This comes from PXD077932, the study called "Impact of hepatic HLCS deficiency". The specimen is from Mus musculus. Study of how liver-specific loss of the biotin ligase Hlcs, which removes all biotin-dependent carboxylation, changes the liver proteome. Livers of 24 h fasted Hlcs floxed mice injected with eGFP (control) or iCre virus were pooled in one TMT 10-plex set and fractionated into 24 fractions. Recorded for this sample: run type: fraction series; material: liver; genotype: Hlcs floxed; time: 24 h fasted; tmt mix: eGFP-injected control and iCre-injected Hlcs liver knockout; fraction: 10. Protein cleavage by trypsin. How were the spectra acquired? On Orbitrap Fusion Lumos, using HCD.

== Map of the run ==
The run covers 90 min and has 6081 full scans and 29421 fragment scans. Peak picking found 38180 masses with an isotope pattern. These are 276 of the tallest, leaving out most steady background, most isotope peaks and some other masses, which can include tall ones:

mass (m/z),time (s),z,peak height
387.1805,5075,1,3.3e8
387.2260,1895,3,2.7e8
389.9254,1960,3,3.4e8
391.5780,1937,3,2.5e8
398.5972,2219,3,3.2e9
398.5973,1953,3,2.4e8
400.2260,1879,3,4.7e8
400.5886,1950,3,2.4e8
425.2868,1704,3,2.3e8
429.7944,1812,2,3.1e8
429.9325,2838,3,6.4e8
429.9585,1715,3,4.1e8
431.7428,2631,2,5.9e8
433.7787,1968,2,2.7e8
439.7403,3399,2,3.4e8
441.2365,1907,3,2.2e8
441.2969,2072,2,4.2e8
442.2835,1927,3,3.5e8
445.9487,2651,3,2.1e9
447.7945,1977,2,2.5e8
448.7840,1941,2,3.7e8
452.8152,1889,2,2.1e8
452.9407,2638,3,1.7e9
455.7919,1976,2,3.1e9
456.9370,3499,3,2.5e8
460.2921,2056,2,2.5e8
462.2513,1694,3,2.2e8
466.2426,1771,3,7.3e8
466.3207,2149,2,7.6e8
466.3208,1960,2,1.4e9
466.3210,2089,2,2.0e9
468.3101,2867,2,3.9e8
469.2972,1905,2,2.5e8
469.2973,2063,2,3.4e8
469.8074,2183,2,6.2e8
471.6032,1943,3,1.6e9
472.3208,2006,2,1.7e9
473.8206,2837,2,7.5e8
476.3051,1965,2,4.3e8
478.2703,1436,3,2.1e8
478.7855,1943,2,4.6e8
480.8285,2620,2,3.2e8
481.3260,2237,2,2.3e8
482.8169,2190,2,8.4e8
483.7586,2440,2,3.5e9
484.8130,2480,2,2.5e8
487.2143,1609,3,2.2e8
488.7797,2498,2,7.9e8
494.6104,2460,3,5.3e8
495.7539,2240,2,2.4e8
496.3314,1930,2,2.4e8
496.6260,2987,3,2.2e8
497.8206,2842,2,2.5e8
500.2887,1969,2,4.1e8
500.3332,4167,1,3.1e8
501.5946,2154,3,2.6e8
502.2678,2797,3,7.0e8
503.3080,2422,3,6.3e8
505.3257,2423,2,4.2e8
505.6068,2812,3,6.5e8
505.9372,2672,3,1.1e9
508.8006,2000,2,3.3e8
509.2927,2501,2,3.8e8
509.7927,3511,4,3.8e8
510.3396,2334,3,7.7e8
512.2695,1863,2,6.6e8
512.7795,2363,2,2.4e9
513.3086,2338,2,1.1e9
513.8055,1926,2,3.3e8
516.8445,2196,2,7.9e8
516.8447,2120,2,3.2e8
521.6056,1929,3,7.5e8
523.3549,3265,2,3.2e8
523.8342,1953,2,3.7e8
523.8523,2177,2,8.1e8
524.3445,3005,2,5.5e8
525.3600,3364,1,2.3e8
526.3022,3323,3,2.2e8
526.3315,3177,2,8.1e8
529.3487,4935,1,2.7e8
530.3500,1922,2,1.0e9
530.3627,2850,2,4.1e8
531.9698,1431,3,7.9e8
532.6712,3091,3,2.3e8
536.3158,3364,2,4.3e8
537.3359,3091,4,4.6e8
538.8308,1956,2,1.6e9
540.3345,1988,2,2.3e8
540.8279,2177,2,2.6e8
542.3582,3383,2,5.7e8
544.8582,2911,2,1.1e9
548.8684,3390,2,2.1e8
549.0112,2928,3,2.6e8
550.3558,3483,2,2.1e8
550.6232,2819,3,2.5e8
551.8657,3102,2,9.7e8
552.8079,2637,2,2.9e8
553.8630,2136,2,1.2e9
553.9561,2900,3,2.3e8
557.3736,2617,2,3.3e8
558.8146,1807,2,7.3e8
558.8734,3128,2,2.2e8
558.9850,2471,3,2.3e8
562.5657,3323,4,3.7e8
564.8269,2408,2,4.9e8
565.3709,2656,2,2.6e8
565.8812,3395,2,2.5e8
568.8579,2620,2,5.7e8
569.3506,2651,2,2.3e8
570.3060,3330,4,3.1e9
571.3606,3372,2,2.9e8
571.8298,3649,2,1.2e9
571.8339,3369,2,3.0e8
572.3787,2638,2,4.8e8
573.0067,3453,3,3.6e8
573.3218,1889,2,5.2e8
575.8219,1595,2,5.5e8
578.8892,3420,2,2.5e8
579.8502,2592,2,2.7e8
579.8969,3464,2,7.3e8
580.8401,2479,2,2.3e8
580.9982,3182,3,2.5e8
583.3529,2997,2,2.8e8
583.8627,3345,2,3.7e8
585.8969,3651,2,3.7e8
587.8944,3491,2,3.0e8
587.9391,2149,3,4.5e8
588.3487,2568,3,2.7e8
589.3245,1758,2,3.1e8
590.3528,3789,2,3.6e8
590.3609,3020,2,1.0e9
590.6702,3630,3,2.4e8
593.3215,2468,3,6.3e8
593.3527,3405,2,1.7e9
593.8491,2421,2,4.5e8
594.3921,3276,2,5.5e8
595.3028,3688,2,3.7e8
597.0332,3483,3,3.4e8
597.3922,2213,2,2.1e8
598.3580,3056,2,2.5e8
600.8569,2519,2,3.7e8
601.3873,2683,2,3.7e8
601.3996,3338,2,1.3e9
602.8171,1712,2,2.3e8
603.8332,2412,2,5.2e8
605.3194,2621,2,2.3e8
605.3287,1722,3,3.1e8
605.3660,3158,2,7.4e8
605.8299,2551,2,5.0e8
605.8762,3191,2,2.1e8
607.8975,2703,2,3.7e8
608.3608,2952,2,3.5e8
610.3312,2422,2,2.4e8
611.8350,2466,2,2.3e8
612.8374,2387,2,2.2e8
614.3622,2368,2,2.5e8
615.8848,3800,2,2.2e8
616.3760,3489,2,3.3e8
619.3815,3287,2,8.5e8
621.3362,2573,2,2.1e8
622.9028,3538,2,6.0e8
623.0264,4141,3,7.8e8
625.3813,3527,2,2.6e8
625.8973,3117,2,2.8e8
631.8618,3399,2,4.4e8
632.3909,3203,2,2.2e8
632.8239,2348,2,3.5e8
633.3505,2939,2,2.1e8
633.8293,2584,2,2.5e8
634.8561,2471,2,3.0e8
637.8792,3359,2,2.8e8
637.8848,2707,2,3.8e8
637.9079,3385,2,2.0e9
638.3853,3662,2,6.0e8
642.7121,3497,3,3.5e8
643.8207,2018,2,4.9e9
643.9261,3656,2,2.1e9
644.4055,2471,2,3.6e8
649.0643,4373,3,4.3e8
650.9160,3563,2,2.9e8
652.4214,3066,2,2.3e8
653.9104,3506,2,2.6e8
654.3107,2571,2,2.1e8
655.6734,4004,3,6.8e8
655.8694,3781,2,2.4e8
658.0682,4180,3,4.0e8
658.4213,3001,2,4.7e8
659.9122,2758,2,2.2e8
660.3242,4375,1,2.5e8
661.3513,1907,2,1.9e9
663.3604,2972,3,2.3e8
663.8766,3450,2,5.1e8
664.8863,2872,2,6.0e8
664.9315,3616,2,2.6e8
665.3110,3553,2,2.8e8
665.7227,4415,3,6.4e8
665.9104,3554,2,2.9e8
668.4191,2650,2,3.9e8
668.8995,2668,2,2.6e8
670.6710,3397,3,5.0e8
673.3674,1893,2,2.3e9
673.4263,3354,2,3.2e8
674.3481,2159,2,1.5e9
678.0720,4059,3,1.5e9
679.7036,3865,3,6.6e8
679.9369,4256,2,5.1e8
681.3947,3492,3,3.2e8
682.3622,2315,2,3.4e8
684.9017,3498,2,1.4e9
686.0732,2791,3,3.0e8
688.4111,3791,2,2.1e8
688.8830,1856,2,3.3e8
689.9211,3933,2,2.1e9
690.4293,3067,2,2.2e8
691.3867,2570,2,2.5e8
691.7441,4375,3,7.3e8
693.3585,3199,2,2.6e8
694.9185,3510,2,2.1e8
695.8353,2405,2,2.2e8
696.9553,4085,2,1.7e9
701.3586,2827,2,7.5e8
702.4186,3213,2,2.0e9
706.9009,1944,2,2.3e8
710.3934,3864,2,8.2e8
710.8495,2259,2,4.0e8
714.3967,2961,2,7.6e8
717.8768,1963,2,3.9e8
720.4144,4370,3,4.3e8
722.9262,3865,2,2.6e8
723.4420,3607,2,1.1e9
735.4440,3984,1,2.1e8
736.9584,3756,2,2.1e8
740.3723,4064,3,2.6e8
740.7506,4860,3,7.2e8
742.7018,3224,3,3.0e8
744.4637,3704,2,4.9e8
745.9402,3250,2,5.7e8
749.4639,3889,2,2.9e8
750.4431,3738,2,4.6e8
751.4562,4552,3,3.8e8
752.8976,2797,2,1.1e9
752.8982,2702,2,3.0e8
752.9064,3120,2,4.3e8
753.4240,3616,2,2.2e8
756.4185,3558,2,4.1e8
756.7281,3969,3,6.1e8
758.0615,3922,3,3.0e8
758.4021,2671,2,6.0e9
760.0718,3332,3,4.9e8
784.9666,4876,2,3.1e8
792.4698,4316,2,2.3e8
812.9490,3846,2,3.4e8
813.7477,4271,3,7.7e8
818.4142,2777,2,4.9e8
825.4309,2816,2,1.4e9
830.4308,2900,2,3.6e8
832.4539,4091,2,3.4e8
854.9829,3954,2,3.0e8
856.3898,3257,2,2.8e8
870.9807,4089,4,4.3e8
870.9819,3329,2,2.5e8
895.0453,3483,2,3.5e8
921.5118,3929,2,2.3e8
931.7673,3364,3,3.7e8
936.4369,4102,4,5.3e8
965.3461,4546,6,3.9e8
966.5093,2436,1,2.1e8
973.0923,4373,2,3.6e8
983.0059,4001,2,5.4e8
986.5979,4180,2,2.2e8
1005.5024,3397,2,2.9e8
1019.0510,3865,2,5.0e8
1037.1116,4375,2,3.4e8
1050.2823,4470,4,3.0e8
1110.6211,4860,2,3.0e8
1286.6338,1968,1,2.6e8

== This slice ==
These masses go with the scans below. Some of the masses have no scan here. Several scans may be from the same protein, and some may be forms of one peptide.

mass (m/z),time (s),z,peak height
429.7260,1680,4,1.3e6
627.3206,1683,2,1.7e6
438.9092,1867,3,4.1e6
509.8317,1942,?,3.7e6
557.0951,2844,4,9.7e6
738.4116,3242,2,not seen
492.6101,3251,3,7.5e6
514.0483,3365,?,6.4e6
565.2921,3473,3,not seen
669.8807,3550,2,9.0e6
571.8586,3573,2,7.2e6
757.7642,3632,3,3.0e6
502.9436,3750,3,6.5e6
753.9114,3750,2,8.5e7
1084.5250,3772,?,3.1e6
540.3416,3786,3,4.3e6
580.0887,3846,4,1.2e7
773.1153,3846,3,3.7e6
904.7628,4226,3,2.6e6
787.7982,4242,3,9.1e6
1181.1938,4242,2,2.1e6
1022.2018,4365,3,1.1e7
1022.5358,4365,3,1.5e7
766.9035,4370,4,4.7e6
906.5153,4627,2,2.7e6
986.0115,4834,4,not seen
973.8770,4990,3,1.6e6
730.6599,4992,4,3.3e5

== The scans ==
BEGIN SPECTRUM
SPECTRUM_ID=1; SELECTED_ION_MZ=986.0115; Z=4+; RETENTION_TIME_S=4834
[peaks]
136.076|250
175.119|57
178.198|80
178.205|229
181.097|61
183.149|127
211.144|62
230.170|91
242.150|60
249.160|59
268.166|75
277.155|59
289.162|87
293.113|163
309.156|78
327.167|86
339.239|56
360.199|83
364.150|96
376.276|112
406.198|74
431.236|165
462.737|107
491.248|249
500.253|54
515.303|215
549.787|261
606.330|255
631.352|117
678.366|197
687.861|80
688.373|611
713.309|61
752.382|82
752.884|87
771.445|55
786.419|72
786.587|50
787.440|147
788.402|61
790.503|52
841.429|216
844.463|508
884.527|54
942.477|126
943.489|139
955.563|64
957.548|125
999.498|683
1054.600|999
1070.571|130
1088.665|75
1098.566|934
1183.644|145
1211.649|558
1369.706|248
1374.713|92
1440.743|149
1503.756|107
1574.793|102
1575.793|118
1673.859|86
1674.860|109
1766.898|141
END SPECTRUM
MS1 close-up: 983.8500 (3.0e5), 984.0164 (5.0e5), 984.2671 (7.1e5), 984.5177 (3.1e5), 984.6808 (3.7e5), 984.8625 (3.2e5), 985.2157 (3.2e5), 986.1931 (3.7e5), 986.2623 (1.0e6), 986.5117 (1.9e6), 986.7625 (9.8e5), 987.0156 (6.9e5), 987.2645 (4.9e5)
Sequences that fit:
  (tmt)-GLDYYTGVIYEAVLLQM(ox)PTQAGEEPLGVGSIAAGGR (99%)
Identified fragments:
immonium Y 136.076
y1 175.119
int(PL-CO) 183.149
int(PL) 211.144
tag ion 230.170
int(LQ) 242.150
int(IY-CO) 249.160
int(PLG) 268.166
int(IY) 277.155
y3 289.162
int(YE) 293.113
int(PTQ-H2O) 309.156
int(PTQ) 327.167
y4 360.199
int(YEA) 364.150
int(IYE) 406.198
y5 431.236
b3 515.303
y7 631.352
b4 678.366
y8 688.373
y9 787.440
b5 841.429
y10 844.463
b6 942.477
y11 957.548
b7 999.498
y12 1054.600
a8 1070.571
b8 1098.566
y13 1183.644
b9 1211.649
y15 1369.706
b10 1374.713
y16 1440.743
b11 1503.756
b12 1574.793
b12 iso1 1575.793
b13 1673.859
b13 iso1 1674.860
y19 1766.898

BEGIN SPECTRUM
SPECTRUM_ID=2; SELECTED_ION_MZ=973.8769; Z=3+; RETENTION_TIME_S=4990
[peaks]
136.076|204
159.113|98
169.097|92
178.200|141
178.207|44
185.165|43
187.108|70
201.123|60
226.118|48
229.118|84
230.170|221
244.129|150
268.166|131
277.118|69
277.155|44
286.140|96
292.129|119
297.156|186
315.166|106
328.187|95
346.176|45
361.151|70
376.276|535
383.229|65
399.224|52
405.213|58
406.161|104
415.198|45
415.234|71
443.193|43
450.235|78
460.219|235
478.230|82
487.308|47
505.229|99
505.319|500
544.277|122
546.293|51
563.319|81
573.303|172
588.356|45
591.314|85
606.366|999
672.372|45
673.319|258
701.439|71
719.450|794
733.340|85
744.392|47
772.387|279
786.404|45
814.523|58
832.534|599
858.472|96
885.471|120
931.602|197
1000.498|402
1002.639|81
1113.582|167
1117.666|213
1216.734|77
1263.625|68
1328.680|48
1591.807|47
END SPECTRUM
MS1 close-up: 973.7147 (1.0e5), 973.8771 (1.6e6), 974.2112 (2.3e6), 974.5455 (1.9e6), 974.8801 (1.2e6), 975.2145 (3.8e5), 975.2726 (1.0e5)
Sequences that fit:
  SVGAYLPAVFEEVLDLVDAVILTEK(tmt) (99%)
Identified fragments:
immonium Y 136.076
a2 159.113
b2-H2O 169.097
b2 187.108
int(EV-CO) 201.123
b3-H2O 226.118
int(EV) 229.118
tag ion 230.170
b3 244.129
int(PAV) 268.166
int(FE) 277.118
int(YL) 277.155
int(VDA) 286.140
int(GAY) 292.129
b4-H2O 297.156
b4 315.166
int(VLD) 328.187
y1 376.276
int(LVDA) 399.224
int(GAYL) 405.213
int(FEE) 406.161
int(PAVF) 415.234
a5 450.235
b5-H2O 460.219
b5 478.230
y2-H2O 487.308
int(VFEE) 505.229
y2 505.319
int(PAVFE) 544.277
a6 563.319
b6-H2O 573.303
y3-H2O 588.356
b6 591.314
y3 606.366
int(PAVFEE) 673.319
y4-H2O 701.439
y4 719.450
y5-H2O 814.523
y5 832.534
b9 858.472
y6 931.602
y7 1002.639
y8 1117.666
y9 1216.734
b12 1263.625

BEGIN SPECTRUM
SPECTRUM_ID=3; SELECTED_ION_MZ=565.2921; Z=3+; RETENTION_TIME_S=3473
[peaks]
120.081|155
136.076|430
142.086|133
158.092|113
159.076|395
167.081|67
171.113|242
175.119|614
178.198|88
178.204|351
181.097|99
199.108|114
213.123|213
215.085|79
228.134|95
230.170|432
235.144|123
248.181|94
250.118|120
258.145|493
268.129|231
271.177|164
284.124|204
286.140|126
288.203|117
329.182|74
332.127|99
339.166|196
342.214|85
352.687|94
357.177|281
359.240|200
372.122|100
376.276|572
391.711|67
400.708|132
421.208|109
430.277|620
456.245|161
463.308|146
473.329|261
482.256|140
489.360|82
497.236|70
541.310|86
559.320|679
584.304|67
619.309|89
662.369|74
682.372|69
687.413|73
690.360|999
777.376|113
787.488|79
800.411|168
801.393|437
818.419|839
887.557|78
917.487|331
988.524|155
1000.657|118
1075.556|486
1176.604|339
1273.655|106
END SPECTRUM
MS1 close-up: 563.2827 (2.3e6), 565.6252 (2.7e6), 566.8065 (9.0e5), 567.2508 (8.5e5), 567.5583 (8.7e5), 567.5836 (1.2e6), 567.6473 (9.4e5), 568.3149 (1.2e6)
Sequences that fit:
  SAVYPTSAVQMEAALR (99%)
Identified fragments:
immonium Y 136.076
y1-NH3 158.092
b2 159.076
int(AV) 171.113
y1 175.119
int(PT-H2O) 181.097
int(PT) 199.108
int(VQ) 228.134
b3 258.145
int(PTS-H2O) 268.129
y2-NH3 271.177
int(PTS) 286.140
y2 288.203
int(MEA) 332.127
y3-NH3 342.214
int(PTSA) 357.177
y3 359.240
y7-H2O++ 400.708
b4 421.208
y4 430.277
int(PTSAV) 456.245
y5-H2O 541.310
y5 559.320
int(PTSAVQ) 584.304
b6 619.309
y6 690.360
b8 777.376
y7-H2O 800.411
y7-NH3 801.393
y7 818.419
y8 917.487
y9 988.524
y10 1075.556
y11 1176.604
y12 1273.655

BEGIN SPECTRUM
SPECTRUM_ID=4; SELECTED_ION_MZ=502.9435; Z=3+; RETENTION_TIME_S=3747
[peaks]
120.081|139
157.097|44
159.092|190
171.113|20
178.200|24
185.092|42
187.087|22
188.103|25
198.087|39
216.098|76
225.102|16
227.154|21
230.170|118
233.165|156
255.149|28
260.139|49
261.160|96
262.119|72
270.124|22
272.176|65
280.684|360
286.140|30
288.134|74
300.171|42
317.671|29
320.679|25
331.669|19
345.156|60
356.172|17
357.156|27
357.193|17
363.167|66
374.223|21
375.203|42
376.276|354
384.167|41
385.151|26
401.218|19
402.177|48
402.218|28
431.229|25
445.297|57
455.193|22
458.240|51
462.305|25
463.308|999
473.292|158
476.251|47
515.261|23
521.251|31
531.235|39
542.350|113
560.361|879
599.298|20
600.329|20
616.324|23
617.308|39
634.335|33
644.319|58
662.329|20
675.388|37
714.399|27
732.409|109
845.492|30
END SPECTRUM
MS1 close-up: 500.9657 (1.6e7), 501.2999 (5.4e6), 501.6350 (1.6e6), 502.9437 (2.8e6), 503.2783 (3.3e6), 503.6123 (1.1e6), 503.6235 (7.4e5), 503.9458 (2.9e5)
Sequences that fit:
  IFNTWLGDPSK(tmt) (99%)
Identified fragments:
immonium F 120.081
int(PS-CO) 157.097
immonium W 159.092
int(LG) 171.113
int(PS) 185.092
int(NT-CO) 188.103
int(NT-H2O) 198.087
int(NT) 216.098
tag ion 230.170
a2 233.165
int(TW-CO) 260.139
b2 261.160
int(FN) 262.119
int(TW-H2O) 270.124
int(WL-CO) 272.176
y3++ 280.684
int(LGD) 286.140
int(TW) 288.134
int(WL) 300.171
int(FNT-H2O) 345.156
b3-H2O 357.193
int(FNT) 363.167
b3 375.203
y1 376.276
int(NTW-H2O) 384.167
int(TWL) 401.218
int(NTW) 402.177
y2-H2O 445.297
b4-H2O 458.240
y2 463.308
b4 476.251
int(NTWL) 515.261
y3-H2O 542.350
y3 560.361
a5 634.335
b5-H2O 644.319
b5 662.329
y4 675.388
y5-H2O 714.399
y5 732.409
y6 845.492

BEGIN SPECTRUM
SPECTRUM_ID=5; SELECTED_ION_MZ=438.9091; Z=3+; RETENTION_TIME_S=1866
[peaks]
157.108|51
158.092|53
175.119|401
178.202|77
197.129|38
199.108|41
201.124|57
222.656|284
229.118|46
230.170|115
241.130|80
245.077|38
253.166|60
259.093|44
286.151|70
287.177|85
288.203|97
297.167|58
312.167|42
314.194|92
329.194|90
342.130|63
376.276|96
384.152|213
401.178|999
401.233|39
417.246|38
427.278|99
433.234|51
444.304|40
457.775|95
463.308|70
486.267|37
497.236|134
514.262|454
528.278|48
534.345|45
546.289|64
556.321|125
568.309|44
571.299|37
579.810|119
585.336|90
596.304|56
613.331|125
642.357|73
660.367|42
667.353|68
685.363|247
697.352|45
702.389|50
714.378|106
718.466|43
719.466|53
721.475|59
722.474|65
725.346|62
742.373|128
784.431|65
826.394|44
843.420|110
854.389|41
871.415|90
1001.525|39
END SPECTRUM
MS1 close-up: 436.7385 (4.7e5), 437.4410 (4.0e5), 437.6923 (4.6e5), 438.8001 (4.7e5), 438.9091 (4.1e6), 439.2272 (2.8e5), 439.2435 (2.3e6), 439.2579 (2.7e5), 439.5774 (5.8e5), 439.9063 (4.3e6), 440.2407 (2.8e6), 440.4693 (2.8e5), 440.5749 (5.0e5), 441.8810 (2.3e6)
Sequences that fit:
  REDLVEEIRR (99%)
Identified fragments:
y1-H2O 157.108
y1-NH3 158.092
y1 175.119
int(DL-CO) 201.124
y3++ 222.656
int(DL) 229.118
int(ED) 245.077
int(EE) 259.093
b2 286.151
y4++ 287.177
y2-NH3 314.194
b3-NH3 384.152
b3 401.178
y6++ 401.233
y3-NH3 427.278
parent-NH3+++ 433.234
y3 444.304
y7++ 457.775
a4 486.267
b4-NH3 497.236
b4 514.262
int(EEIR) 528.278
y4-NH3 556.321
y9-NH3++ 571.299
y9++ 579.810
a5 585.336
b5-NH3 596.304
b5 613.331
y5-NH3 685.363
y5 702.389
a6 714.378
b6-NH3 725.346
b6 742.373
y6-NH3 784.431
a7 843.420
b7-NH3 854.389
b7 871.415

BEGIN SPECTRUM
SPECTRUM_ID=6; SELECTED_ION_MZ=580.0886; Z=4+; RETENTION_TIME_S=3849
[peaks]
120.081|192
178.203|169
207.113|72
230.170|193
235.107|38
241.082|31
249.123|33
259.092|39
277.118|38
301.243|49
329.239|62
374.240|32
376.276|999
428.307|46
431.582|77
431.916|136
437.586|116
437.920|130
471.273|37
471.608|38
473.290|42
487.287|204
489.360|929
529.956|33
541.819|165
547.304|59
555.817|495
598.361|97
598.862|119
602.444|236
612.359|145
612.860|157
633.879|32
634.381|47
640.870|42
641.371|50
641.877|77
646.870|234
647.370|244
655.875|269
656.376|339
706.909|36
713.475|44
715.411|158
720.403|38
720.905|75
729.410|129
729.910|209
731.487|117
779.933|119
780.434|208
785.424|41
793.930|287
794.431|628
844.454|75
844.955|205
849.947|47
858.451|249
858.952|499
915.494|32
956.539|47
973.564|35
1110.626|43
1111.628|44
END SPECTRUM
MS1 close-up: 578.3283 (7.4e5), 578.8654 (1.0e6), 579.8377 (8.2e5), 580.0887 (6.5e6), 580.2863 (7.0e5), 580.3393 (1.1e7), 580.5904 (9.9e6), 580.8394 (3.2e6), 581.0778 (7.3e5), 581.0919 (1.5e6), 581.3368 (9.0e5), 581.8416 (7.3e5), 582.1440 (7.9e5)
Sequences that fit:
  (tmt)-VVYRPEHISFEELLK(tmt) (99%)
Identified fragments:
immonium F 120.081
int(SF-CO) 207.113
tag ion 230.170
int(SF) 235.107
int(EE-H2O) 241.082
int(FE-CO) 249.123
int(EE) 259.092
int(FE) 277.118
a1 301.243
b1 329.239
b4++ 374.240
y1 376.276
b2 428.307
b9+++ 437.586
b9+++ iso1 437.920
b6++ 487.287
y2 489.360
b7-NH3++ 547.304
b7++ 555.817
y3 602.444
b8++ 612.359
b8++ iso1 612.860
b9-H2O++ 646.870
b9-H2O++ iso1 647.370
b9++ 655.875
b9++ iso1 656.376
y4-H2O 713.475
b10-H2O++ 720.403
b10++ 729.410
b10++ iso1 729.910
y4 731.487
b11-NH3++ 785.424
b11++ 793.930
b12++ 858.451
b12++ iso1 858.952
b6-NH3 956.539
b6 973.564
b7 1110.626
b7 iso1 1111.628

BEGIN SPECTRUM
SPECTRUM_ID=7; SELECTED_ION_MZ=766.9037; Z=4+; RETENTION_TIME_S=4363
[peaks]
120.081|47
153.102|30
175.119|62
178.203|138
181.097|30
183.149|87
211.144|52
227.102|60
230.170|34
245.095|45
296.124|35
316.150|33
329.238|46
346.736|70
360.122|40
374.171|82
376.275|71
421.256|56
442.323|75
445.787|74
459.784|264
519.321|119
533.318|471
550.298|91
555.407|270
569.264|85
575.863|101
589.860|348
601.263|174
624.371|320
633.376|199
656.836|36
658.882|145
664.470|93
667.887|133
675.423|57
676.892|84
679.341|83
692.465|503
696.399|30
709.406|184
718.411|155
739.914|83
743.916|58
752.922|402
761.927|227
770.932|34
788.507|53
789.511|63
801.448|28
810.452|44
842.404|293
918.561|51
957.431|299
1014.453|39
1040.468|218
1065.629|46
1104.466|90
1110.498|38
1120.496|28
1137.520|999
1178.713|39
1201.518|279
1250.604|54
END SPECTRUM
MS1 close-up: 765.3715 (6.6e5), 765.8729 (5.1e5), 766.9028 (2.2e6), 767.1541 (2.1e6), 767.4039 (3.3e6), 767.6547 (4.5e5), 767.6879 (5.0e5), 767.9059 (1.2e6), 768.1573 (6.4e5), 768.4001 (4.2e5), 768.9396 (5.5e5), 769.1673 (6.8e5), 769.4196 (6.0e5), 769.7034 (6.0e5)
Sequences that fit:
  (tmt)-VILHPEFLSSTSPLLPM(ox)DYEEFVR (99%)
Identified fragments:
immonium F 120.081
y1 175.119
int(PL-CO) 183.149
int(PL) 211.144
int(PE) 227.102
tag ion 230.170
int(PM(ox)) 245.095
b1 329.238
b4++ 346.736
int(PM(ox)D) 360.122
int(PEF) 374.171
y3 421.256
b2 442.323
b6++ 459.784
b7++ 533.318
y4 550.298
b3 555.407
y9-CH4SO++ 569.264
b8++ 589.860
y9++ 601.263
b9-H2O++ 624.371
b9++ 633.376
a4 664.470
b10-H2O++ 667.887
b10++ 676.892
y5 679.341
b4 692.465
b11-H2O++ 718.411
b12-H2O++ 761.927
b12++ 770.932
b5 789.511
b13-H2O++ 810.452
y6 842.404
b6 918.561
y7 957.431
y8-CH4SO 1040.468
b7 1065.629
y8 1104.466
y9-CH4SO 1137.520
b8 1178.713
y9 1201.518
y10-CH4SO 1250.604

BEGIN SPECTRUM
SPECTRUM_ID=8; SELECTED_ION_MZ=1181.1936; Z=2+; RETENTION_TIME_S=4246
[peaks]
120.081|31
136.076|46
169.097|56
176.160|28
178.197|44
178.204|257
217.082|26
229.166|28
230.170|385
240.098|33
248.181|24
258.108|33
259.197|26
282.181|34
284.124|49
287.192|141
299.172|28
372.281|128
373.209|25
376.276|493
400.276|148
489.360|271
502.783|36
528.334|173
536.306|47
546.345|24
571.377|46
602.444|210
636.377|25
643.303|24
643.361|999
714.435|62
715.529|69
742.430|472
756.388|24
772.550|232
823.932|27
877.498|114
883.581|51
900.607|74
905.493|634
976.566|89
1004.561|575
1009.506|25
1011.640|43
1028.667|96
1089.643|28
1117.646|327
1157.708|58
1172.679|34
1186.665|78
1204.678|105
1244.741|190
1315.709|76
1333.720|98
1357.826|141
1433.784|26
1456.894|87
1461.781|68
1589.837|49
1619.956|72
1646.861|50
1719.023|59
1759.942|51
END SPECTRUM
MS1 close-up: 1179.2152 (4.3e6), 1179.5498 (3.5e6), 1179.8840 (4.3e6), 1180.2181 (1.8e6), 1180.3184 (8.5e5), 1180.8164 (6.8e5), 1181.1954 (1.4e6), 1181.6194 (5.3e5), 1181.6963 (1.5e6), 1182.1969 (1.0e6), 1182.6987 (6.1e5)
Sequences that fit:
  (tmt)-GIQDVYVLSEQQGLLLK(tmt) (99%)
Identified fragments:
immonium Y 136.076
int(SE) 217.082
tag ion 230.170
int(EQ-H2O) 240.098
int(EQ) 258.108
a1 259.197
b1 287.192
int(QGL) 299.172
a2 372.281
y1 376.276
b2 400.276
y2 489.360
b3 528.334
y3 602.444
b4 643.361
a5 714.435
y4 715.529
b5 742.430
y5 772.550
a6 877.498
y6-NH3 883.581
y6 900.607
b6 905.493
a7 976.566
b7 1004.561
y7-NH3 1011.640
y7 1028.667
a8 1089.643
b8 1117.646
y8 1157.708
parent-NH3++ 1172.679
b9-H2O 1186.665
b9 1204.678
y9 1244.741
b10-H2O 1315.709
b10 1333.720
y10 1357.826
a11 1433.784
y11 1456.894
b11 1461.781
b12 1589.837
y12 1619.956
b13 1646.861
y13 1719.023
b14 1759.942

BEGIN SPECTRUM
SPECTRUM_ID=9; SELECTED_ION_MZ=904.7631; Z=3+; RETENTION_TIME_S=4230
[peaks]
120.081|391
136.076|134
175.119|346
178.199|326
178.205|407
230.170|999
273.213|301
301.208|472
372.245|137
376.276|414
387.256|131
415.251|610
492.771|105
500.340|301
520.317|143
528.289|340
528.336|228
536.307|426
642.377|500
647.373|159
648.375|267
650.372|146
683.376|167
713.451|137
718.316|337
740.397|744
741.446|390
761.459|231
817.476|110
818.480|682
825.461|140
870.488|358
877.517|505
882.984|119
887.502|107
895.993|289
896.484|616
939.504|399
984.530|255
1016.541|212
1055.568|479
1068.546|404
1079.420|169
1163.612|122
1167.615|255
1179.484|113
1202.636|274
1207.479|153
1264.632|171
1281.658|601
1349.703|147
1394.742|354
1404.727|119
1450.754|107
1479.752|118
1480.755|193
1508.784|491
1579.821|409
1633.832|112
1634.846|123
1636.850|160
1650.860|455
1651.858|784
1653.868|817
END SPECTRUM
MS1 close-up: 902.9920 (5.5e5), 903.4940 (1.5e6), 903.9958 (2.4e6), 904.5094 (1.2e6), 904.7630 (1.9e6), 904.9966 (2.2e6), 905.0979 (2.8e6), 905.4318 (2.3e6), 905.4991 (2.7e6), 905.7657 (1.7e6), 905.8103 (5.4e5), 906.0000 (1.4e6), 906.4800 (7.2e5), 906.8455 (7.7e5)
Sequences that fit:
  FRSPDDSC(cam)NQLTQFLYGFC(cam)K(tmt) (90%)
Identified fragments:
immonium F 120.081
immonium Y 136.076
tag ion 230.170
y1 376.276
y2 536.307
y3 683.376
b6 718.316
y4 740.397
y6 1016.541
b9 1079.420
y7 1163.612
a10 1179.484
b10 1207.479

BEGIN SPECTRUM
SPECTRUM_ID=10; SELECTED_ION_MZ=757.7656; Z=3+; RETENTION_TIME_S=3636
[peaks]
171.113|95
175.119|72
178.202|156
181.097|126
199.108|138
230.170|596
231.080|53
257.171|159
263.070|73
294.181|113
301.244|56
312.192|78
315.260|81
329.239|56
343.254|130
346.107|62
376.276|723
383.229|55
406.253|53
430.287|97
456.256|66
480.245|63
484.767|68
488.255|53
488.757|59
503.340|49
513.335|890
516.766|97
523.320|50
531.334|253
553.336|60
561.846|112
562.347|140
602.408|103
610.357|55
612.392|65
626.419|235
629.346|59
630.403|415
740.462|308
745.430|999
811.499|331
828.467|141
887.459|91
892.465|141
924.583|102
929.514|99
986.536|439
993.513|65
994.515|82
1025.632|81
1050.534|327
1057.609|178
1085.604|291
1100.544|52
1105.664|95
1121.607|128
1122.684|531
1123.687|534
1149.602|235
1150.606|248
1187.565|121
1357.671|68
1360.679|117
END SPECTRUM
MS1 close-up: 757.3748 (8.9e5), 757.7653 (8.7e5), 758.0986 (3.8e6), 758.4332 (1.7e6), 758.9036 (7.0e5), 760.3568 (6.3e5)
Sequences that fit:
  (tmt)-LSTVDM(ox)TGVPTLANLHK(tmt) (99%)
Identified fragments:
int(PT-CO) 171.113
int(PT-H2O) 181.097
int(PT) 199.108
tag ion 230.170
y2++ 257.171
int(DM(ox)) 263.070
int(PTL-H2O) 294.181
int(PTL) 312.192
a1 315.260
b1 343.254
y1 376.276
int(PTLA) 383.229
y5++ 406.253
b2 430.287
a3 503.340
y2 513.335
b3 531.334
y8-NH3++ 553.336
y8++ 561.846
y8++ iso1 562.347
a4 602.408
int(PTLANL) 610.357
b4-H2O 612.392
y3 626.419
b4 630.403
y4 740.462
b5 745.430
y5 811.499
b6-CH4SO 828.467
b6 892.465
y6 924.583
b7-CH4SO 929.514
b8-CH4SO 986.536
b7 993.513
y7 1025.632
b8 1050.534
b9-CH4SO 1085.604
y8-NH3 1105.664
a9 1121.607
y8 1122.684
y8 iso1 1123.687
b9 1149.602
b9 iso1 1150.606
Apparently also in the isolation window: (tmt)-VNADEVGGEALGR, charge 2, m/z 758.40; its peaks: y1 175.119, b4 629.346, y9 887.459, b9 1100.544, y12 1187.565

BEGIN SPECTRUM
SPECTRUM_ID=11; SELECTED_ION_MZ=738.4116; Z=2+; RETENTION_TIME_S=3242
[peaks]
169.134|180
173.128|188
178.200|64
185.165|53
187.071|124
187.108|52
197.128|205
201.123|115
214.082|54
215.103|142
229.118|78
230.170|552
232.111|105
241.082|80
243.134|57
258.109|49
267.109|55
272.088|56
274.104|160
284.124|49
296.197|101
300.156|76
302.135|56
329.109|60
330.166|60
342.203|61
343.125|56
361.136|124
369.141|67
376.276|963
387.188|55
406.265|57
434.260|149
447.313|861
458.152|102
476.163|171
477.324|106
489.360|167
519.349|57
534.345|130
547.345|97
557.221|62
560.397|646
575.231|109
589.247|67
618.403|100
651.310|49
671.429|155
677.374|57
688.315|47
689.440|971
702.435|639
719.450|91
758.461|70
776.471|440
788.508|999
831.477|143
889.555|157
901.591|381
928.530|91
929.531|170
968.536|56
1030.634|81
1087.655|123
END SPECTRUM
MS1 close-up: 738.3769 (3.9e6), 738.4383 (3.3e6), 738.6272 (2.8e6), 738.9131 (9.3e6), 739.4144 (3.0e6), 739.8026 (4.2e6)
Sequences that fit:
  VDSSGEIVELAK(tmt) (99%)
Identified fragments:
int(GE) 187.071
a2 187.108
int(VE-CO) 201.123
b2 215.103
int(VE) 229.118
tag ion 230.170
int(EI) 243.134
int(SGE) 274.104
b3-H2O 284.124
int(GEI) 300.156
b3 302.135
int(EIV) 342.203
int(SSGE) 361.136
y1 376.276
int(SGEI) 387.188
y2 447.313
b6-H2O 557.221
y3 560.397
b6 575.231
y4-H2O 671.429
b7 688.315
y4 689.440
y5 788.508
y6 901.591
y7 1030.634
y8 1087.655

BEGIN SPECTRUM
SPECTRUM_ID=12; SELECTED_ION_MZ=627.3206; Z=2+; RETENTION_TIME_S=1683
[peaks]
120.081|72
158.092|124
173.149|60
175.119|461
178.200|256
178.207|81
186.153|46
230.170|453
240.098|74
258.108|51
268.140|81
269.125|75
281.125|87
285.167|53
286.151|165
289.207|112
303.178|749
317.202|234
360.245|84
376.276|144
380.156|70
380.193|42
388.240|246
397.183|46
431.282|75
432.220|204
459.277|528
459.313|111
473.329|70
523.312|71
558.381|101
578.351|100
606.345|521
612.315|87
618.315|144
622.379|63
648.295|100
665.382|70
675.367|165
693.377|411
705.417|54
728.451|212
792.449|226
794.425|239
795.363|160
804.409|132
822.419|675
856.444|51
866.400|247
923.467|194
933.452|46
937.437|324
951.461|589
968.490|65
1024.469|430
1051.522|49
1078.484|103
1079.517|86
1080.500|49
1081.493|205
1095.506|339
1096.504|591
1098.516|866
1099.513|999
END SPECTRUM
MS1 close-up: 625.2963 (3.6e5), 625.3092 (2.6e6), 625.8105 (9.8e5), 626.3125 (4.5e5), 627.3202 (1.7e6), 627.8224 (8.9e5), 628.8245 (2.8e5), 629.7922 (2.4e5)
Sequences that fit:
  (tmt)-SAAFSEEQR (99%)
Identified fragments:
immonium F 120.081
y1-NH3 158.092
y1 175.119
tag ion 230.170
int(EQ-H2O) 240.098
int(EQ) 258.108
y2-H2O 285.167
y2-NH3 286.151
a1 289.207
y2 303.178
b1 317.202
a2 360.245
b2 388.240
a3 431.282
y3 432.220
b3 459.277
a4 578.351
b4 606.345
parent-H2O++ 618.315
y5 648.295
a5 665.382
b5-H2O 675.367
b5 693.377
a6 794.425
y6 795.363
b6-H2O 804.409
b6 822.419
y7 866.400
a7 923.467
b7-H2O 933.452
y8 937.437
b7 951.461
a8 1051.522
b8 1079.517

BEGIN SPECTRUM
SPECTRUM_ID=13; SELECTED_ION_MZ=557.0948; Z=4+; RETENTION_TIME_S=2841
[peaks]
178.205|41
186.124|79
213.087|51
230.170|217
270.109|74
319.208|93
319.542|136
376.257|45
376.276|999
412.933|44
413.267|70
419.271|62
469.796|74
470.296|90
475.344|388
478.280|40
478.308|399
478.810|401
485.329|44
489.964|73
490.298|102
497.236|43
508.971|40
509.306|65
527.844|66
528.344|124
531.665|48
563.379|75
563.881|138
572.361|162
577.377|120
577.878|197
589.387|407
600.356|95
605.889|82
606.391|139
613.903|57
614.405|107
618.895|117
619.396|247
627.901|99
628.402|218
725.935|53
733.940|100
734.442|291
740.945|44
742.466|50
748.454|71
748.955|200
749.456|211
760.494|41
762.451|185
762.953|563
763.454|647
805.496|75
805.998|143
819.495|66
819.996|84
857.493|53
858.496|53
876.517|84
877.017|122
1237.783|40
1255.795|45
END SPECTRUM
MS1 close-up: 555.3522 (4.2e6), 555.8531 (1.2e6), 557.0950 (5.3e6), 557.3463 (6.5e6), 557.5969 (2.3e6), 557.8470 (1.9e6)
Sequences that fit:
  (tmt)-RK(tmt)PDVVTPN(deam)GLNVK(tmt) (95%)
Identified fragments:
tag ion 230.170
int(PN(deam)G) 270.109
b4+++ 319.208
y1 376.276
b4-NH3++ 469.796
y2 475.344
b4++ 478.308
b4++ iso1 478.810
int(PN(deam)GLN) 497.236
b5++ 527.844
y3-NH3 572.361
b6++ 577.377
y3 589.387
b7-H2O++ 618.895
b7++ 627.901
b9++ 733.940
y5-NH3 742.466
b10++ 762.451
y6-NH3 857.493
y6-NH3 iso1 858.496

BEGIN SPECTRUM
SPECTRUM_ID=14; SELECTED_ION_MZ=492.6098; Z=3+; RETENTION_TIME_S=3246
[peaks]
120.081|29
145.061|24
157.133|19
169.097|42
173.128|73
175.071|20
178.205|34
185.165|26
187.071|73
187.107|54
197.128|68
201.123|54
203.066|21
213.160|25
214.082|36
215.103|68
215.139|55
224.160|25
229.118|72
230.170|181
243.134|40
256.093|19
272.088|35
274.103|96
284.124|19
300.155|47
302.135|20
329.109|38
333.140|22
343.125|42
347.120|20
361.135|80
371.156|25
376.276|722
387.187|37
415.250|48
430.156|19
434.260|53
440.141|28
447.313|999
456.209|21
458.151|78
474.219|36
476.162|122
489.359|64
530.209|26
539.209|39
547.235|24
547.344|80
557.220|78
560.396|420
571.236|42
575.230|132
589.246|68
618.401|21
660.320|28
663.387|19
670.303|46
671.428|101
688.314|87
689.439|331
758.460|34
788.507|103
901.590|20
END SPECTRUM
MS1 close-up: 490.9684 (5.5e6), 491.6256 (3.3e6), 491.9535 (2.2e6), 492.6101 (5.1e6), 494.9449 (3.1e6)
Same neutral mass as scan 11, at another charge and at about the same time. Recurring here: that scan's b6, b7, y1, y2, y3, y4, y5 and y6.
Sequences that fit:
  VDSSGEIVELAK(tmt) (99%)
Identified fragments:
int(SG) 145.061
int(SS) 175.071
int(IV-CO) 185.165
int(GE) 187.071
a2 187.107
int(VE-CO) 201.123
int(DS) 203.066
int(IV) 213.160
b2 215.103
int(EI-CO) 215.139
y2++ 224.160
int(VE) 229.118
tag ion 230.170
int(EI) 243.134
int(SGE-H2O) 256.093
int(SGE) 274.103
b3-H2O 284.124
int(GEI) 300.155
b3 302.135
int(DSSG) 347.120
int(SSGE) 361.135
b4-H2O 371.156
y1 376.276
int(SGEI) 387.187
y2 447.313
a6 547.235
b6-H2O 557.220
y3 560.396
b6 575.230
a7 660.320
b7-H2O 670.303
y4-H2O 671.428
b7 688.314
y4 689.439
y5 788.507
y6 901.590

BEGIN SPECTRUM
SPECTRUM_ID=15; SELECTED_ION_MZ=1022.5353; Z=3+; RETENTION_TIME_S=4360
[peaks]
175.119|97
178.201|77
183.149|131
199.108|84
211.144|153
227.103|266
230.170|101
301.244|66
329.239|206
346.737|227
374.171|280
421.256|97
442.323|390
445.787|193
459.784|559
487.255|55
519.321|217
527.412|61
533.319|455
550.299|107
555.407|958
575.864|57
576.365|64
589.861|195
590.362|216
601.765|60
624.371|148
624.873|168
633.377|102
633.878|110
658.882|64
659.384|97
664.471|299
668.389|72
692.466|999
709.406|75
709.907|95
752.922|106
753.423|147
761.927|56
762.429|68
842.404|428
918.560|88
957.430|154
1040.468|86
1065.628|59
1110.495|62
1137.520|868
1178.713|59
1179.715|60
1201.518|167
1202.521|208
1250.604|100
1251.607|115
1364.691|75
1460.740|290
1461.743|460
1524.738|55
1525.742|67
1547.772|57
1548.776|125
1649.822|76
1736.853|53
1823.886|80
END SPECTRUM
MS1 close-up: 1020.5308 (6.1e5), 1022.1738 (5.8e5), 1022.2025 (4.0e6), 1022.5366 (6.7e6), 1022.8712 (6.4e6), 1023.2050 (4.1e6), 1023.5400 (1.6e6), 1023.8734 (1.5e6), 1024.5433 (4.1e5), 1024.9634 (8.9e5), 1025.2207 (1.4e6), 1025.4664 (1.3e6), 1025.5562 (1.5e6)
Sequences that fit:
  (tmt)-VILHPEFLSSTSPLLPM(ox)DYEEFVR isolated at M+1 (98%)
Identified fragments:
y1 175.119
int(PL-CO) 183.149
int(PE-CO) 199.108
int(PL) 211.144
int(PE) 227.103
tag ion 230.170
a1 301.244
b1 329.239
b4++ 346.737
int(PEF) 374.171
y3 421.256
b2 442.323
b6++ 459.784
int(PEFL) 487.255
a3 527.412
b7++ 533.319
y4 550.299
b3 555.407
b8++ 589.861
b8++ iso1 590.362
b9-H2O++ 624.371
b9-H2O++ iso1 624.873
b9++ 633.377
b9++ iso1 633.878
a4 664.471
b4 692.466
b12-H2O++ 761.927
b12-H2O++ iso1 762.429
y6 842.404
b6 918.560
y7 957.430
y8-CH4SO 1040.468
b7 1065.628
y9-CH4SO 1137.520
b8 1178.713
b8 iso1 1179.715
y9 1201.518
y9 iso1 1202.521
y10-CH4SO 1250.604
y10-CH4SO iso1 1251.607
y12-CH4SO 1460.740
y12-CH4SO iso1 1461.743
y12 1524.738
y12 iso1 1525.742
y13-CH4SO 1547.772
y13-CH4SO iso1 1548.776

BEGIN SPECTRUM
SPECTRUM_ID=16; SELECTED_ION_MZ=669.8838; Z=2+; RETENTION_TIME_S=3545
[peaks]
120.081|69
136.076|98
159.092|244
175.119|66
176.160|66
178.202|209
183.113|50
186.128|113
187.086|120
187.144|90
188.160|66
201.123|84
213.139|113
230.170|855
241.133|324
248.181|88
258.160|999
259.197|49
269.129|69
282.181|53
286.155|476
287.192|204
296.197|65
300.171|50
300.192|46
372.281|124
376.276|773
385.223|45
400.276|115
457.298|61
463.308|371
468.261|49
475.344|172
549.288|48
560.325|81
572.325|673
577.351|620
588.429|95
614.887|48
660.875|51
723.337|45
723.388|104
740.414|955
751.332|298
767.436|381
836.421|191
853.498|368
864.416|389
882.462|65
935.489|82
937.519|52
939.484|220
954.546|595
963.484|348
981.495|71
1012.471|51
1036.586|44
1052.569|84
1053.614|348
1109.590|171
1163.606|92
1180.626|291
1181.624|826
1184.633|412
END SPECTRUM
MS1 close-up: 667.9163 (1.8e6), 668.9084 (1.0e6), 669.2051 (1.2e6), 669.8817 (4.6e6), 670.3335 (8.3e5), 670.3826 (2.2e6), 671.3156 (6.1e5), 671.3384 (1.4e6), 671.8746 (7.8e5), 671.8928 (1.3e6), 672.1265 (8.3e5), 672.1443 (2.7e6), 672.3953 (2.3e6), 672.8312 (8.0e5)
Sequences that fit:
  WVVTLYNSK(tmt) (99%)
Identified fragments:
immonium Y 136.076
immonium W 159.092
int(VT-H2O) 183.113
int(VT) 201.123
tag ion 230.170
a2 258.160
int(VVT-H2O) 282.181
b2 286.155
int(VVT) 300.192
y1 376.276
b3 385.223
y2 463.308
b4-H2O 468.261
y3-NH3 560.325
y3 577.351
parent-H2O++ 660.875
y4-NH3 723.388
y4 740.414
y5 853.498
y6-NH3 937.519
y6 954.546
y7-NH3 1036.586
y7 1053.614

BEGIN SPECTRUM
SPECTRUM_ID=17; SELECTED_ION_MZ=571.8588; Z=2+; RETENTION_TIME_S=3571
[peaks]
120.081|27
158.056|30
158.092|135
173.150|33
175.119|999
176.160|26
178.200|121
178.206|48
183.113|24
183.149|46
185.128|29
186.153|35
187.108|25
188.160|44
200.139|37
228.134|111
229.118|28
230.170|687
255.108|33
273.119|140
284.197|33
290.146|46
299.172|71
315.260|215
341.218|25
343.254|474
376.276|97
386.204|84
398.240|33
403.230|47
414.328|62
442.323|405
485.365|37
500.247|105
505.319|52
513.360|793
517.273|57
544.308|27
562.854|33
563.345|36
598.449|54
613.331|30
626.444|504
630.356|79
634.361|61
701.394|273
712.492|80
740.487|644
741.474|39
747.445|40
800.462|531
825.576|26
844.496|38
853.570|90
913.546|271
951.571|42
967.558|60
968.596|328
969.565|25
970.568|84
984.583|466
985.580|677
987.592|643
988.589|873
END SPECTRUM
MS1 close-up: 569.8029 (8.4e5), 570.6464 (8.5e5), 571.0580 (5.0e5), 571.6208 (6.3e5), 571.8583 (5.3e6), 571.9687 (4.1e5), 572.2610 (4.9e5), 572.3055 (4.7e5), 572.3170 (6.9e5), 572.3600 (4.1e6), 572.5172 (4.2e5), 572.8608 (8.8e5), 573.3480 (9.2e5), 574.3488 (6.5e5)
Sequences that fit:
  (tmt)-LVALNLDR (99%)
Identified fragments:
y1-NH3 158.092
y1 175.119
int(AL) 185.128
int(LN-CO) 200.139
int(LN) 228.134
int(LD) 229.118
tag ion 230.170
y2-NH3 273.119
int(VAL) 284.197
y2 290.146
int(ALN) 299.172
a1 315.260
int(LNL) 341.218
b1 343.254
y3-NH3 386.204
int(VALN) 398.240
y3 403.230
a2 414.328
b2 442.323
a3 485.365
y4-NH3 500.247
b3 513.360
y4 517.273
parent-H2O++ 562.854
parent-NH3++ 563.345
a4 598.449
y5-NH3 613.331
b4 626.444
y5 630.356
y6 701.394
a5 712.492
b5 740.487
y7 800.462
a6 825.576
b6 853.570
b7-NH3 951.571
b7 968.596

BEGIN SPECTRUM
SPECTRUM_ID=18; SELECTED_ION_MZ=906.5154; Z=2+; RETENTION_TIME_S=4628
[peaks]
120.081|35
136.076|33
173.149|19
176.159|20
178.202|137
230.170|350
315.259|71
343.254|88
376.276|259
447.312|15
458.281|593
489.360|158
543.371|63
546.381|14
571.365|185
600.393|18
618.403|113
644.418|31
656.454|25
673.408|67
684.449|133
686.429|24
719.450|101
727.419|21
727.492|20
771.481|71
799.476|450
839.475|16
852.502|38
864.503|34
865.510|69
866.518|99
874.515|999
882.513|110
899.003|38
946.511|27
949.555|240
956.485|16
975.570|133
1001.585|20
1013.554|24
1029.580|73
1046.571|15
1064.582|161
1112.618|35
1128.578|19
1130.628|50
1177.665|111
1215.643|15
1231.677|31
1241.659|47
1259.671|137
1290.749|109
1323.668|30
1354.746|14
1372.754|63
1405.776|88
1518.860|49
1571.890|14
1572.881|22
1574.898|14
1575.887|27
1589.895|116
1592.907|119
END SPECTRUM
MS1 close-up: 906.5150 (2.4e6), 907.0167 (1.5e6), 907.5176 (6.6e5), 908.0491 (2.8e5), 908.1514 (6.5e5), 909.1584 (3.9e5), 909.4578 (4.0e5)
Sequences that fit:
  (tmt)-LDILDM(ox)FTEIK(tmt) (99%)
Identified fragments:
immonium F 120.081
tag ion 230.170
a1 315.259
b1 343.254
y1 376.276
b2 458.281
y2 489.360
a3 543.371
b3 571.365
y3-H2O 600.393
y3 618.403
a4 656.454
b4 684.449
y4 719.450
a5 771.481
b5 799.476
y5 866.518
parent-CH4SO++ 874.515
b6-CH4SO 882.513
b6 946.511
y6-CH4SO 949.555
y6 1013.554
b7-CH4SO 1029.580
y7-CH4SO 1064.582
y7 1128.578
b8-CH4SO 1130.628
y8-CH4SO 1177.665
y8 1241.659
b9-CH4SO 1259.671
y9-CH4SO 1290.749
b9 1323.668
y9 1354.746
b10-CH4SO 1372.754
y10-CH4SO 1405.776

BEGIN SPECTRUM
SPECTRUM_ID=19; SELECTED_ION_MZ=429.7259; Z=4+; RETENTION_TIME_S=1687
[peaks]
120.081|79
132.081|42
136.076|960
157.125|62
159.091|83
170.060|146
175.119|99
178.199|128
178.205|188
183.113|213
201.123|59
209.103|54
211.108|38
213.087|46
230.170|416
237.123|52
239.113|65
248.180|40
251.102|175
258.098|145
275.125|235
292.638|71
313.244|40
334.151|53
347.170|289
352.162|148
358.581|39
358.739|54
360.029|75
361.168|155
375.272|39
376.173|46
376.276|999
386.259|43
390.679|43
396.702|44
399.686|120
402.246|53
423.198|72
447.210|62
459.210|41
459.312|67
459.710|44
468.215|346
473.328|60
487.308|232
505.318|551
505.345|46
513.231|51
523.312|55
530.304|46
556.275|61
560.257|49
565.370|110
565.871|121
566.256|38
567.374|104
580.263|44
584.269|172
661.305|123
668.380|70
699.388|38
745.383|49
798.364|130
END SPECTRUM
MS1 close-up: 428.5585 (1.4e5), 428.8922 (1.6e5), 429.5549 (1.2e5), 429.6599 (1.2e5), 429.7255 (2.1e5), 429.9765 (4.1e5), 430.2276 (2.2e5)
Sequences that fit:
  HHTHAHVDIYEK(tmt) (99%)
Identified fragments:
immonium Y 136.076
int(HA) 209.103
tag ion 230.170
int(HT) 239.113
b2 275.125
b5++ 292.638
b6-H2O++ 352.162
b6++ 361.168
b3 376.173
y1 376.276
int(AHVD) 423.198
int(HTHA) 447.210
b8-H2O++ 459.210
b8-H2O++ iso1 459.710
b8++ 468.215
y2-H2O 487.308
y2 505.318
b4 513.231
a5 556.275
b5-H2O 566.256
b5 584.269
y3 668.380

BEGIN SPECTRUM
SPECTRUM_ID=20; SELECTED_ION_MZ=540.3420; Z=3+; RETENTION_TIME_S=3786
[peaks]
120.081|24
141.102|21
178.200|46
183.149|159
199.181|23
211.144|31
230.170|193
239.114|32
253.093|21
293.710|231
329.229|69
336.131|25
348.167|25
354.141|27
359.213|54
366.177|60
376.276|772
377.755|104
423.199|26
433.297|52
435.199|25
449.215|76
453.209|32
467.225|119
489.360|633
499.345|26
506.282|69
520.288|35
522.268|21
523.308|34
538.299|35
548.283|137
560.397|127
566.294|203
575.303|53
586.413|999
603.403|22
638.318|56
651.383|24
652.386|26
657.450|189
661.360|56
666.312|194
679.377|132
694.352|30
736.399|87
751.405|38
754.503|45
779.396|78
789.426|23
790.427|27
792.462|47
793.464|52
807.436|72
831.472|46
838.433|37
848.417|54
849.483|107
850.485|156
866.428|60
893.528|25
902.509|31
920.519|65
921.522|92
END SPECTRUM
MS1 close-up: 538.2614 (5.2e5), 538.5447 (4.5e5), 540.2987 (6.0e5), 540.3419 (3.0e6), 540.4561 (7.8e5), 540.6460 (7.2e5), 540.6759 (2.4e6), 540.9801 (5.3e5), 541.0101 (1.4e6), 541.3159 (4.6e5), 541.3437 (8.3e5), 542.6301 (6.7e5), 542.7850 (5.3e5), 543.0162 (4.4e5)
Sequences that fit:
  IDHTVLLGALPLK(tmt) (99%)
Identified fragments:
int(LP-CO) 183.149
int(LP) 211.144
tag ion 230.170
int(HT) 239.114
int(DH) 253.093
y3++ 293.710
int(DHT-H2O) 336.131
b3-H2O 348.167
int(DHT) 354.141
b3 366.177
y1 376.276
b4-H2O 449.215
int(DHTV) 453.209
b4 467.225
y2 489.360
a5 538.299
b5-H2O 548.283
b5 566.294
y3 586.413
a6 651.383
b6 679.377
b7 792.462
b8-H2O 831.472
b8 849.483
b9-H2O 902.509
b9 920.519

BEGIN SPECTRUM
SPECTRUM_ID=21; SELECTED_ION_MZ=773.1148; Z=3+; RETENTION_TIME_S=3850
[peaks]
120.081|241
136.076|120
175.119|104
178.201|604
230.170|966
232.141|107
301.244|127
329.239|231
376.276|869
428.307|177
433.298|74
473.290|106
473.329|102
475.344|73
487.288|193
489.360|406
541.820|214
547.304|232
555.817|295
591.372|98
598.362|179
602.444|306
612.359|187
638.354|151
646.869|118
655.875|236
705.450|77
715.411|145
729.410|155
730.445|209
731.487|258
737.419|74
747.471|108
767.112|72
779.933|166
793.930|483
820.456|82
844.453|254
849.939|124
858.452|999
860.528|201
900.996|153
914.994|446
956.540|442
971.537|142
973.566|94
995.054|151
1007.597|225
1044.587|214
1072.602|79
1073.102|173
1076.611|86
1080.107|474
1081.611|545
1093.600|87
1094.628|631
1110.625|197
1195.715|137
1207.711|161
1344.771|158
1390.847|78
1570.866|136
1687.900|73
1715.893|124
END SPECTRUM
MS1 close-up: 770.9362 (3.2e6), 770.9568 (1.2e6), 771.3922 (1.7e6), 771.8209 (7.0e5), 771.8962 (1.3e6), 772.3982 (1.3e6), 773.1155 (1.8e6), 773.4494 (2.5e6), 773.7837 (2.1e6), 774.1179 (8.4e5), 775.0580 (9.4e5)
Same neutral mass as scan 6, in a different charge state and at about the same time. The peaks in common include scan 6's b9++, b10++, b11++, b12++, y1, y2, y3 and y4.
Sequences that fit:
  (tmt)-VVYRPEHISFEELLK(tmt) (99%)
Identified fragments:
immonium F 120.081
immonium Y 136.076
tag ion 230.170
a1 301.244
b1 329.239
y1 376.276
b2 428.307
b6++ 487.288
y2 489.360
b7-NH3++ 547.304
b7++ 555.817
b3 591.372
y3 602.444
b8++ 612.359
b9-H2O++ 646.869
b9++ 655.875
b10++ 729.410
b4-NH3 730.445
y4 731.487
y10++ 737.419
b4 747.471
parent-H2O+++ 767.112
b11++ 793.930
b12-NH3++ 849.939
b12++ 858.452
y5 860.528
b13++ 914.994
b6-NH3 956.540
b14++ 971.537
b6 973.566
y14++ 995.054
y6 1007.597
y7-H2O 1076.611
b7-NH3 1093.600
y7 1094.628
b7 1110.625
y8 1207.711
y9 1344.771
y11 1570.866
a12 1687.900
b12 1715.893

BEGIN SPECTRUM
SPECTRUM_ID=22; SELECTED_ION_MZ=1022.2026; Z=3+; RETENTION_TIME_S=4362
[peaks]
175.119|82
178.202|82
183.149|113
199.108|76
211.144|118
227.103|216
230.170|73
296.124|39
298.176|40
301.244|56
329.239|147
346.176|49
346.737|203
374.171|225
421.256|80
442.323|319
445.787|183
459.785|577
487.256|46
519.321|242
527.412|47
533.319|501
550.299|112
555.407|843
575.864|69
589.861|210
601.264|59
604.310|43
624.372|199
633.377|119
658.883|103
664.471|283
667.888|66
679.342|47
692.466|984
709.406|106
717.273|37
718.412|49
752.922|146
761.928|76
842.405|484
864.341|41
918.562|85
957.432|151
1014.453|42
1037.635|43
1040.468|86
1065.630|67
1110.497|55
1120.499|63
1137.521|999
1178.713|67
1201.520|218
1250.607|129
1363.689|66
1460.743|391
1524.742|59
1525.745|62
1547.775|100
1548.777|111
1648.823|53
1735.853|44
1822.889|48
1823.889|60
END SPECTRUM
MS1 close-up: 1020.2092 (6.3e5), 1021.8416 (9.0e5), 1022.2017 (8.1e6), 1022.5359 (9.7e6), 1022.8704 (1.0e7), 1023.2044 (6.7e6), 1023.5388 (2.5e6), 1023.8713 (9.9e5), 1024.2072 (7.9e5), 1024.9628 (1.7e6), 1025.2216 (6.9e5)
Same neutral mass as scan 7, at another charge and at about the same time. Recurring here: scan 7's y1, y3, y4, y5, y6, y7, y9 and y9++.
Sequences that fit:
  (tmt)-VILHPEFLSSTSPLLPM(ox)DYEEFVR (99%)
Identified fragments:
y1 175.119
int(PL-CO) 183.149
int(PE-CO) 199.108
int(PL) 211.144
int(PE) 227.103
tag ion 230.170
int(SPL) 298.176
a1 301.244
b1 329.239
b4++ 346.737
int(PEF) 374.171
y3 421.256
b2 442.323
b6++ 459.785
int(PEFL) 487.256
a3 527.412
b7++ 533.319
y4 550.299
b3 555.407
b8++ 589.861
y9++ 601.264
b9-H2O++ 624.372
b9++ 633.377
a4 664.471
b10-H2O++ 667.888
y5 679.342
b4 692.466
b11-H2O++ 718.412
b12-H2O++ 761.928
y6 842.405
b6 918.562
y7 957.432
a7 1037.635
y8-CH4SO 1040.468
b7 1065.630
y9-CH4SO 1137.521
b8 1178.713
y9 1201.520
y10-CH4SO 1250.607
y11-CH4SO 1363.689
y12-CH4SO 1460.743
y12 1524.742
y12 iso1 1525.745
y13-CH4SO 1547.775
y13-CH4SO iso1 1548.777
y14-CH4SO 1648.823
y15-CH4SO 1735.853
y16-CH4SO 1822.889
y16-CH4SO iso1 1823.889

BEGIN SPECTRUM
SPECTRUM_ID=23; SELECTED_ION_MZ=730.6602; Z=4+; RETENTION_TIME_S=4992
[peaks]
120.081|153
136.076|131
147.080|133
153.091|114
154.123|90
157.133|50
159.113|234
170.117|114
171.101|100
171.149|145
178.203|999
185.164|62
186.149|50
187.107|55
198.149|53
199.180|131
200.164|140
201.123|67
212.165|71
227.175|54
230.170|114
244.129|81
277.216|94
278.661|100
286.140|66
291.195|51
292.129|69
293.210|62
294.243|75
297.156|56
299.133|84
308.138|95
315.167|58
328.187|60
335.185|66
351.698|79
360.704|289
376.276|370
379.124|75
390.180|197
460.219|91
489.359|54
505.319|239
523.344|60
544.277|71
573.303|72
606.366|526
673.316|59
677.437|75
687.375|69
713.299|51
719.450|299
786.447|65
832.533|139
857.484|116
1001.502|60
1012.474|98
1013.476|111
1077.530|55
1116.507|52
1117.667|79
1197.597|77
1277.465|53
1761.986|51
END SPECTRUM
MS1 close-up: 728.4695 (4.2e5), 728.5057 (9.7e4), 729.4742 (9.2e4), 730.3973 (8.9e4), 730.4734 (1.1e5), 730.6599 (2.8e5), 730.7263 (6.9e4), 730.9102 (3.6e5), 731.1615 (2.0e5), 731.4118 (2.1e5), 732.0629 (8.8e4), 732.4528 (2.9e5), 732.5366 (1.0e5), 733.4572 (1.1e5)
The same neutral mass as scan 2, at another charge and at about the same time. Shared peaks include scan 2's b3, b4, y1, y2, y3, y4, y5 and y8.
Sequences that fit:
  SVGAYLPAVFEEVLDLVDAVILTEK(tmt) (90%)
Identified fragments:
immonium F 120.081
immonium Y 136.076
a2 159.113
b2 187.107
tag ion 230.170
b3 244.129
int(VDA) 286.140
int(GAY) 292.129
b4-H2O 297.156
b4 315.167
int(VLD) 328.187
y1 376.276
b5-H2O 460.219
y2 505.319
int(PAVFE) 544.277
b6-H2O 573.303
y3 606.366
int(PAVFEE) 673.316
y4 719.450
y5 832.533
y8 1117.667

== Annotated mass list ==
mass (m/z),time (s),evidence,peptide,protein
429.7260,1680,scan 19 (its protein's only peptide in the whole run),HHTHAHVDIYEK(tmt),Fdxr (rests on one peptide)
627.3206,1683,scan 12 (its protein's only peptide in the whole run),(tmt)-SAAFSEEQR,Pex26 (rests on one peptide)
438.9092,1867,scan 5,REDLVEEIRR,Hars1
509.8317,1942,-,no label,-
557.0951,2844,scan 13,(tmt)-RK(tmt)PDVVTPN(deam)GLNVK(tmt),Gys2
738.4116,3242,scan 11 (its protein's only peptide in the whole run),VDSSGEIVELAK(tmt),Myg1 (rests on one peptide)
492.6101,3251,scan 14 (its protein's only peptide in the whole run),VDSSGEIVELAK(tmt),Myg1 (rests on one peptide)
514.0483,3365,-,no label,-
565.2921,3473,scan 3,SAVYPTSAVQMEAALR,Msra
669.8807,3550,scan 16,WVVTLYNSK(tmt),Dhrs1
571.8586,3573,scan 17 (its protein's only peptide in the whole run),(tmt)-LVALNLDR,Mrps16 (rests on one peptide)
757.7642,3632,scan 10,(tmt)-LSTVDM(ox)TGVPTLANLHK(tmt),Ptpmt1
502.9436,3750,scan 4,IFNTWLGDPSK(tmt),Abat
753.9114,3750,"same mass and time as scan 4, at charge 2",IFNTWLGDPSK(tmt),Abat
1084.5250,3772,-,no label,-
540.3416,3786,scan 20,IDHTVLLGALPLK(tmt),Ptpmt1
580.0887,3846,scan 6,(tmt)-VVYRPEHISFEELLK(tmt),Msra
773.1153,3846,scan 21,(tmt)-VVYRPEHISFEELLK(tmt),Msra
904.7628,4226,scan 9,FRSPDDSC(cam)NQLTQFLYGFC(cam)K(tmt),Gys2
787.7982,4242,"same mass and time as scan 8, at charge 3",(tmt)-GIQDVYVLSEQQGLLLK(tmt),Mvp
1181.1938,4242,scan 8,(tmt)-GIQDVYVLSEQQGLLLK(tmt),Mvp
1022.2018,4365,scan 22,(tmt)-VILHPEFLSSTSPLLPM(ox)DYEEFVR,Gys2
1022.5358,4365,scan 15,(tmt)-VILHPEFLSSTSPLLPM(ox)DYEEFVR isolated at M+1,Gys2
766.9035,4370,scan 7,(tmt)-VILHPEFLSSTSPLLPM(ox)DYEEFVR,Gys2
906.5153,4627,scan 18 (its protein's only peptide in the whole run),(tmt)-LDILDM(ox)FTEIK(tmt),Adss2 (rests on one peptide)
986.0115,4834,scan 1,(tmt)-GLDYYTGVIYEAVLLQM(ox)PTQAGEEPLGVGSIAAGGR,Hars1
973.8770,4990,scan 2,SVGAYLPAVFEEVLDLVDAVILTEK(tmt),Mvp
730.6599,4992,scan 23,SVGAYLPAVFEEVLDLVDAVILTEK(tmt),Mvp

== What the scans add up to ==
- Scans 1 and 5: 2 peptides of Histidine--tRNA ligase, cytoplasmic (Hars1, Q61035). These scans cover residues 327-362 and 491-500 of its 509 residues.
- Scans 2, 8 and 23: 2 peptides of Major vault protein (Mvp, Q9EQK5). These scans cover residues 200-224 and 319-335 of its 861 residues.
- Scans 3, 6 and 21: 2 peptides of Mitochondrial peptide methionine sulfoxide reductase (Msra, Q9D6Y7). These scans cover residues 119-133 and 157-172 of its 233 residues.
- Scans 7, 9, 13, 15 and 22: 3 peptides of Glycogen [starch] synthase, liver (Gys2, Q8VCB3). These scans cover residues 272-285, 475-498 and 557-576 of its 704 residues.
- Scans 10 and 20: 2 peptides of Phosphatidylglycerophosphatase and protein-tyrosine phosphatase 1 (Ptpmt1, Q66GT5). These scans cover residues 41-53 and 97-113 of its 193 residues.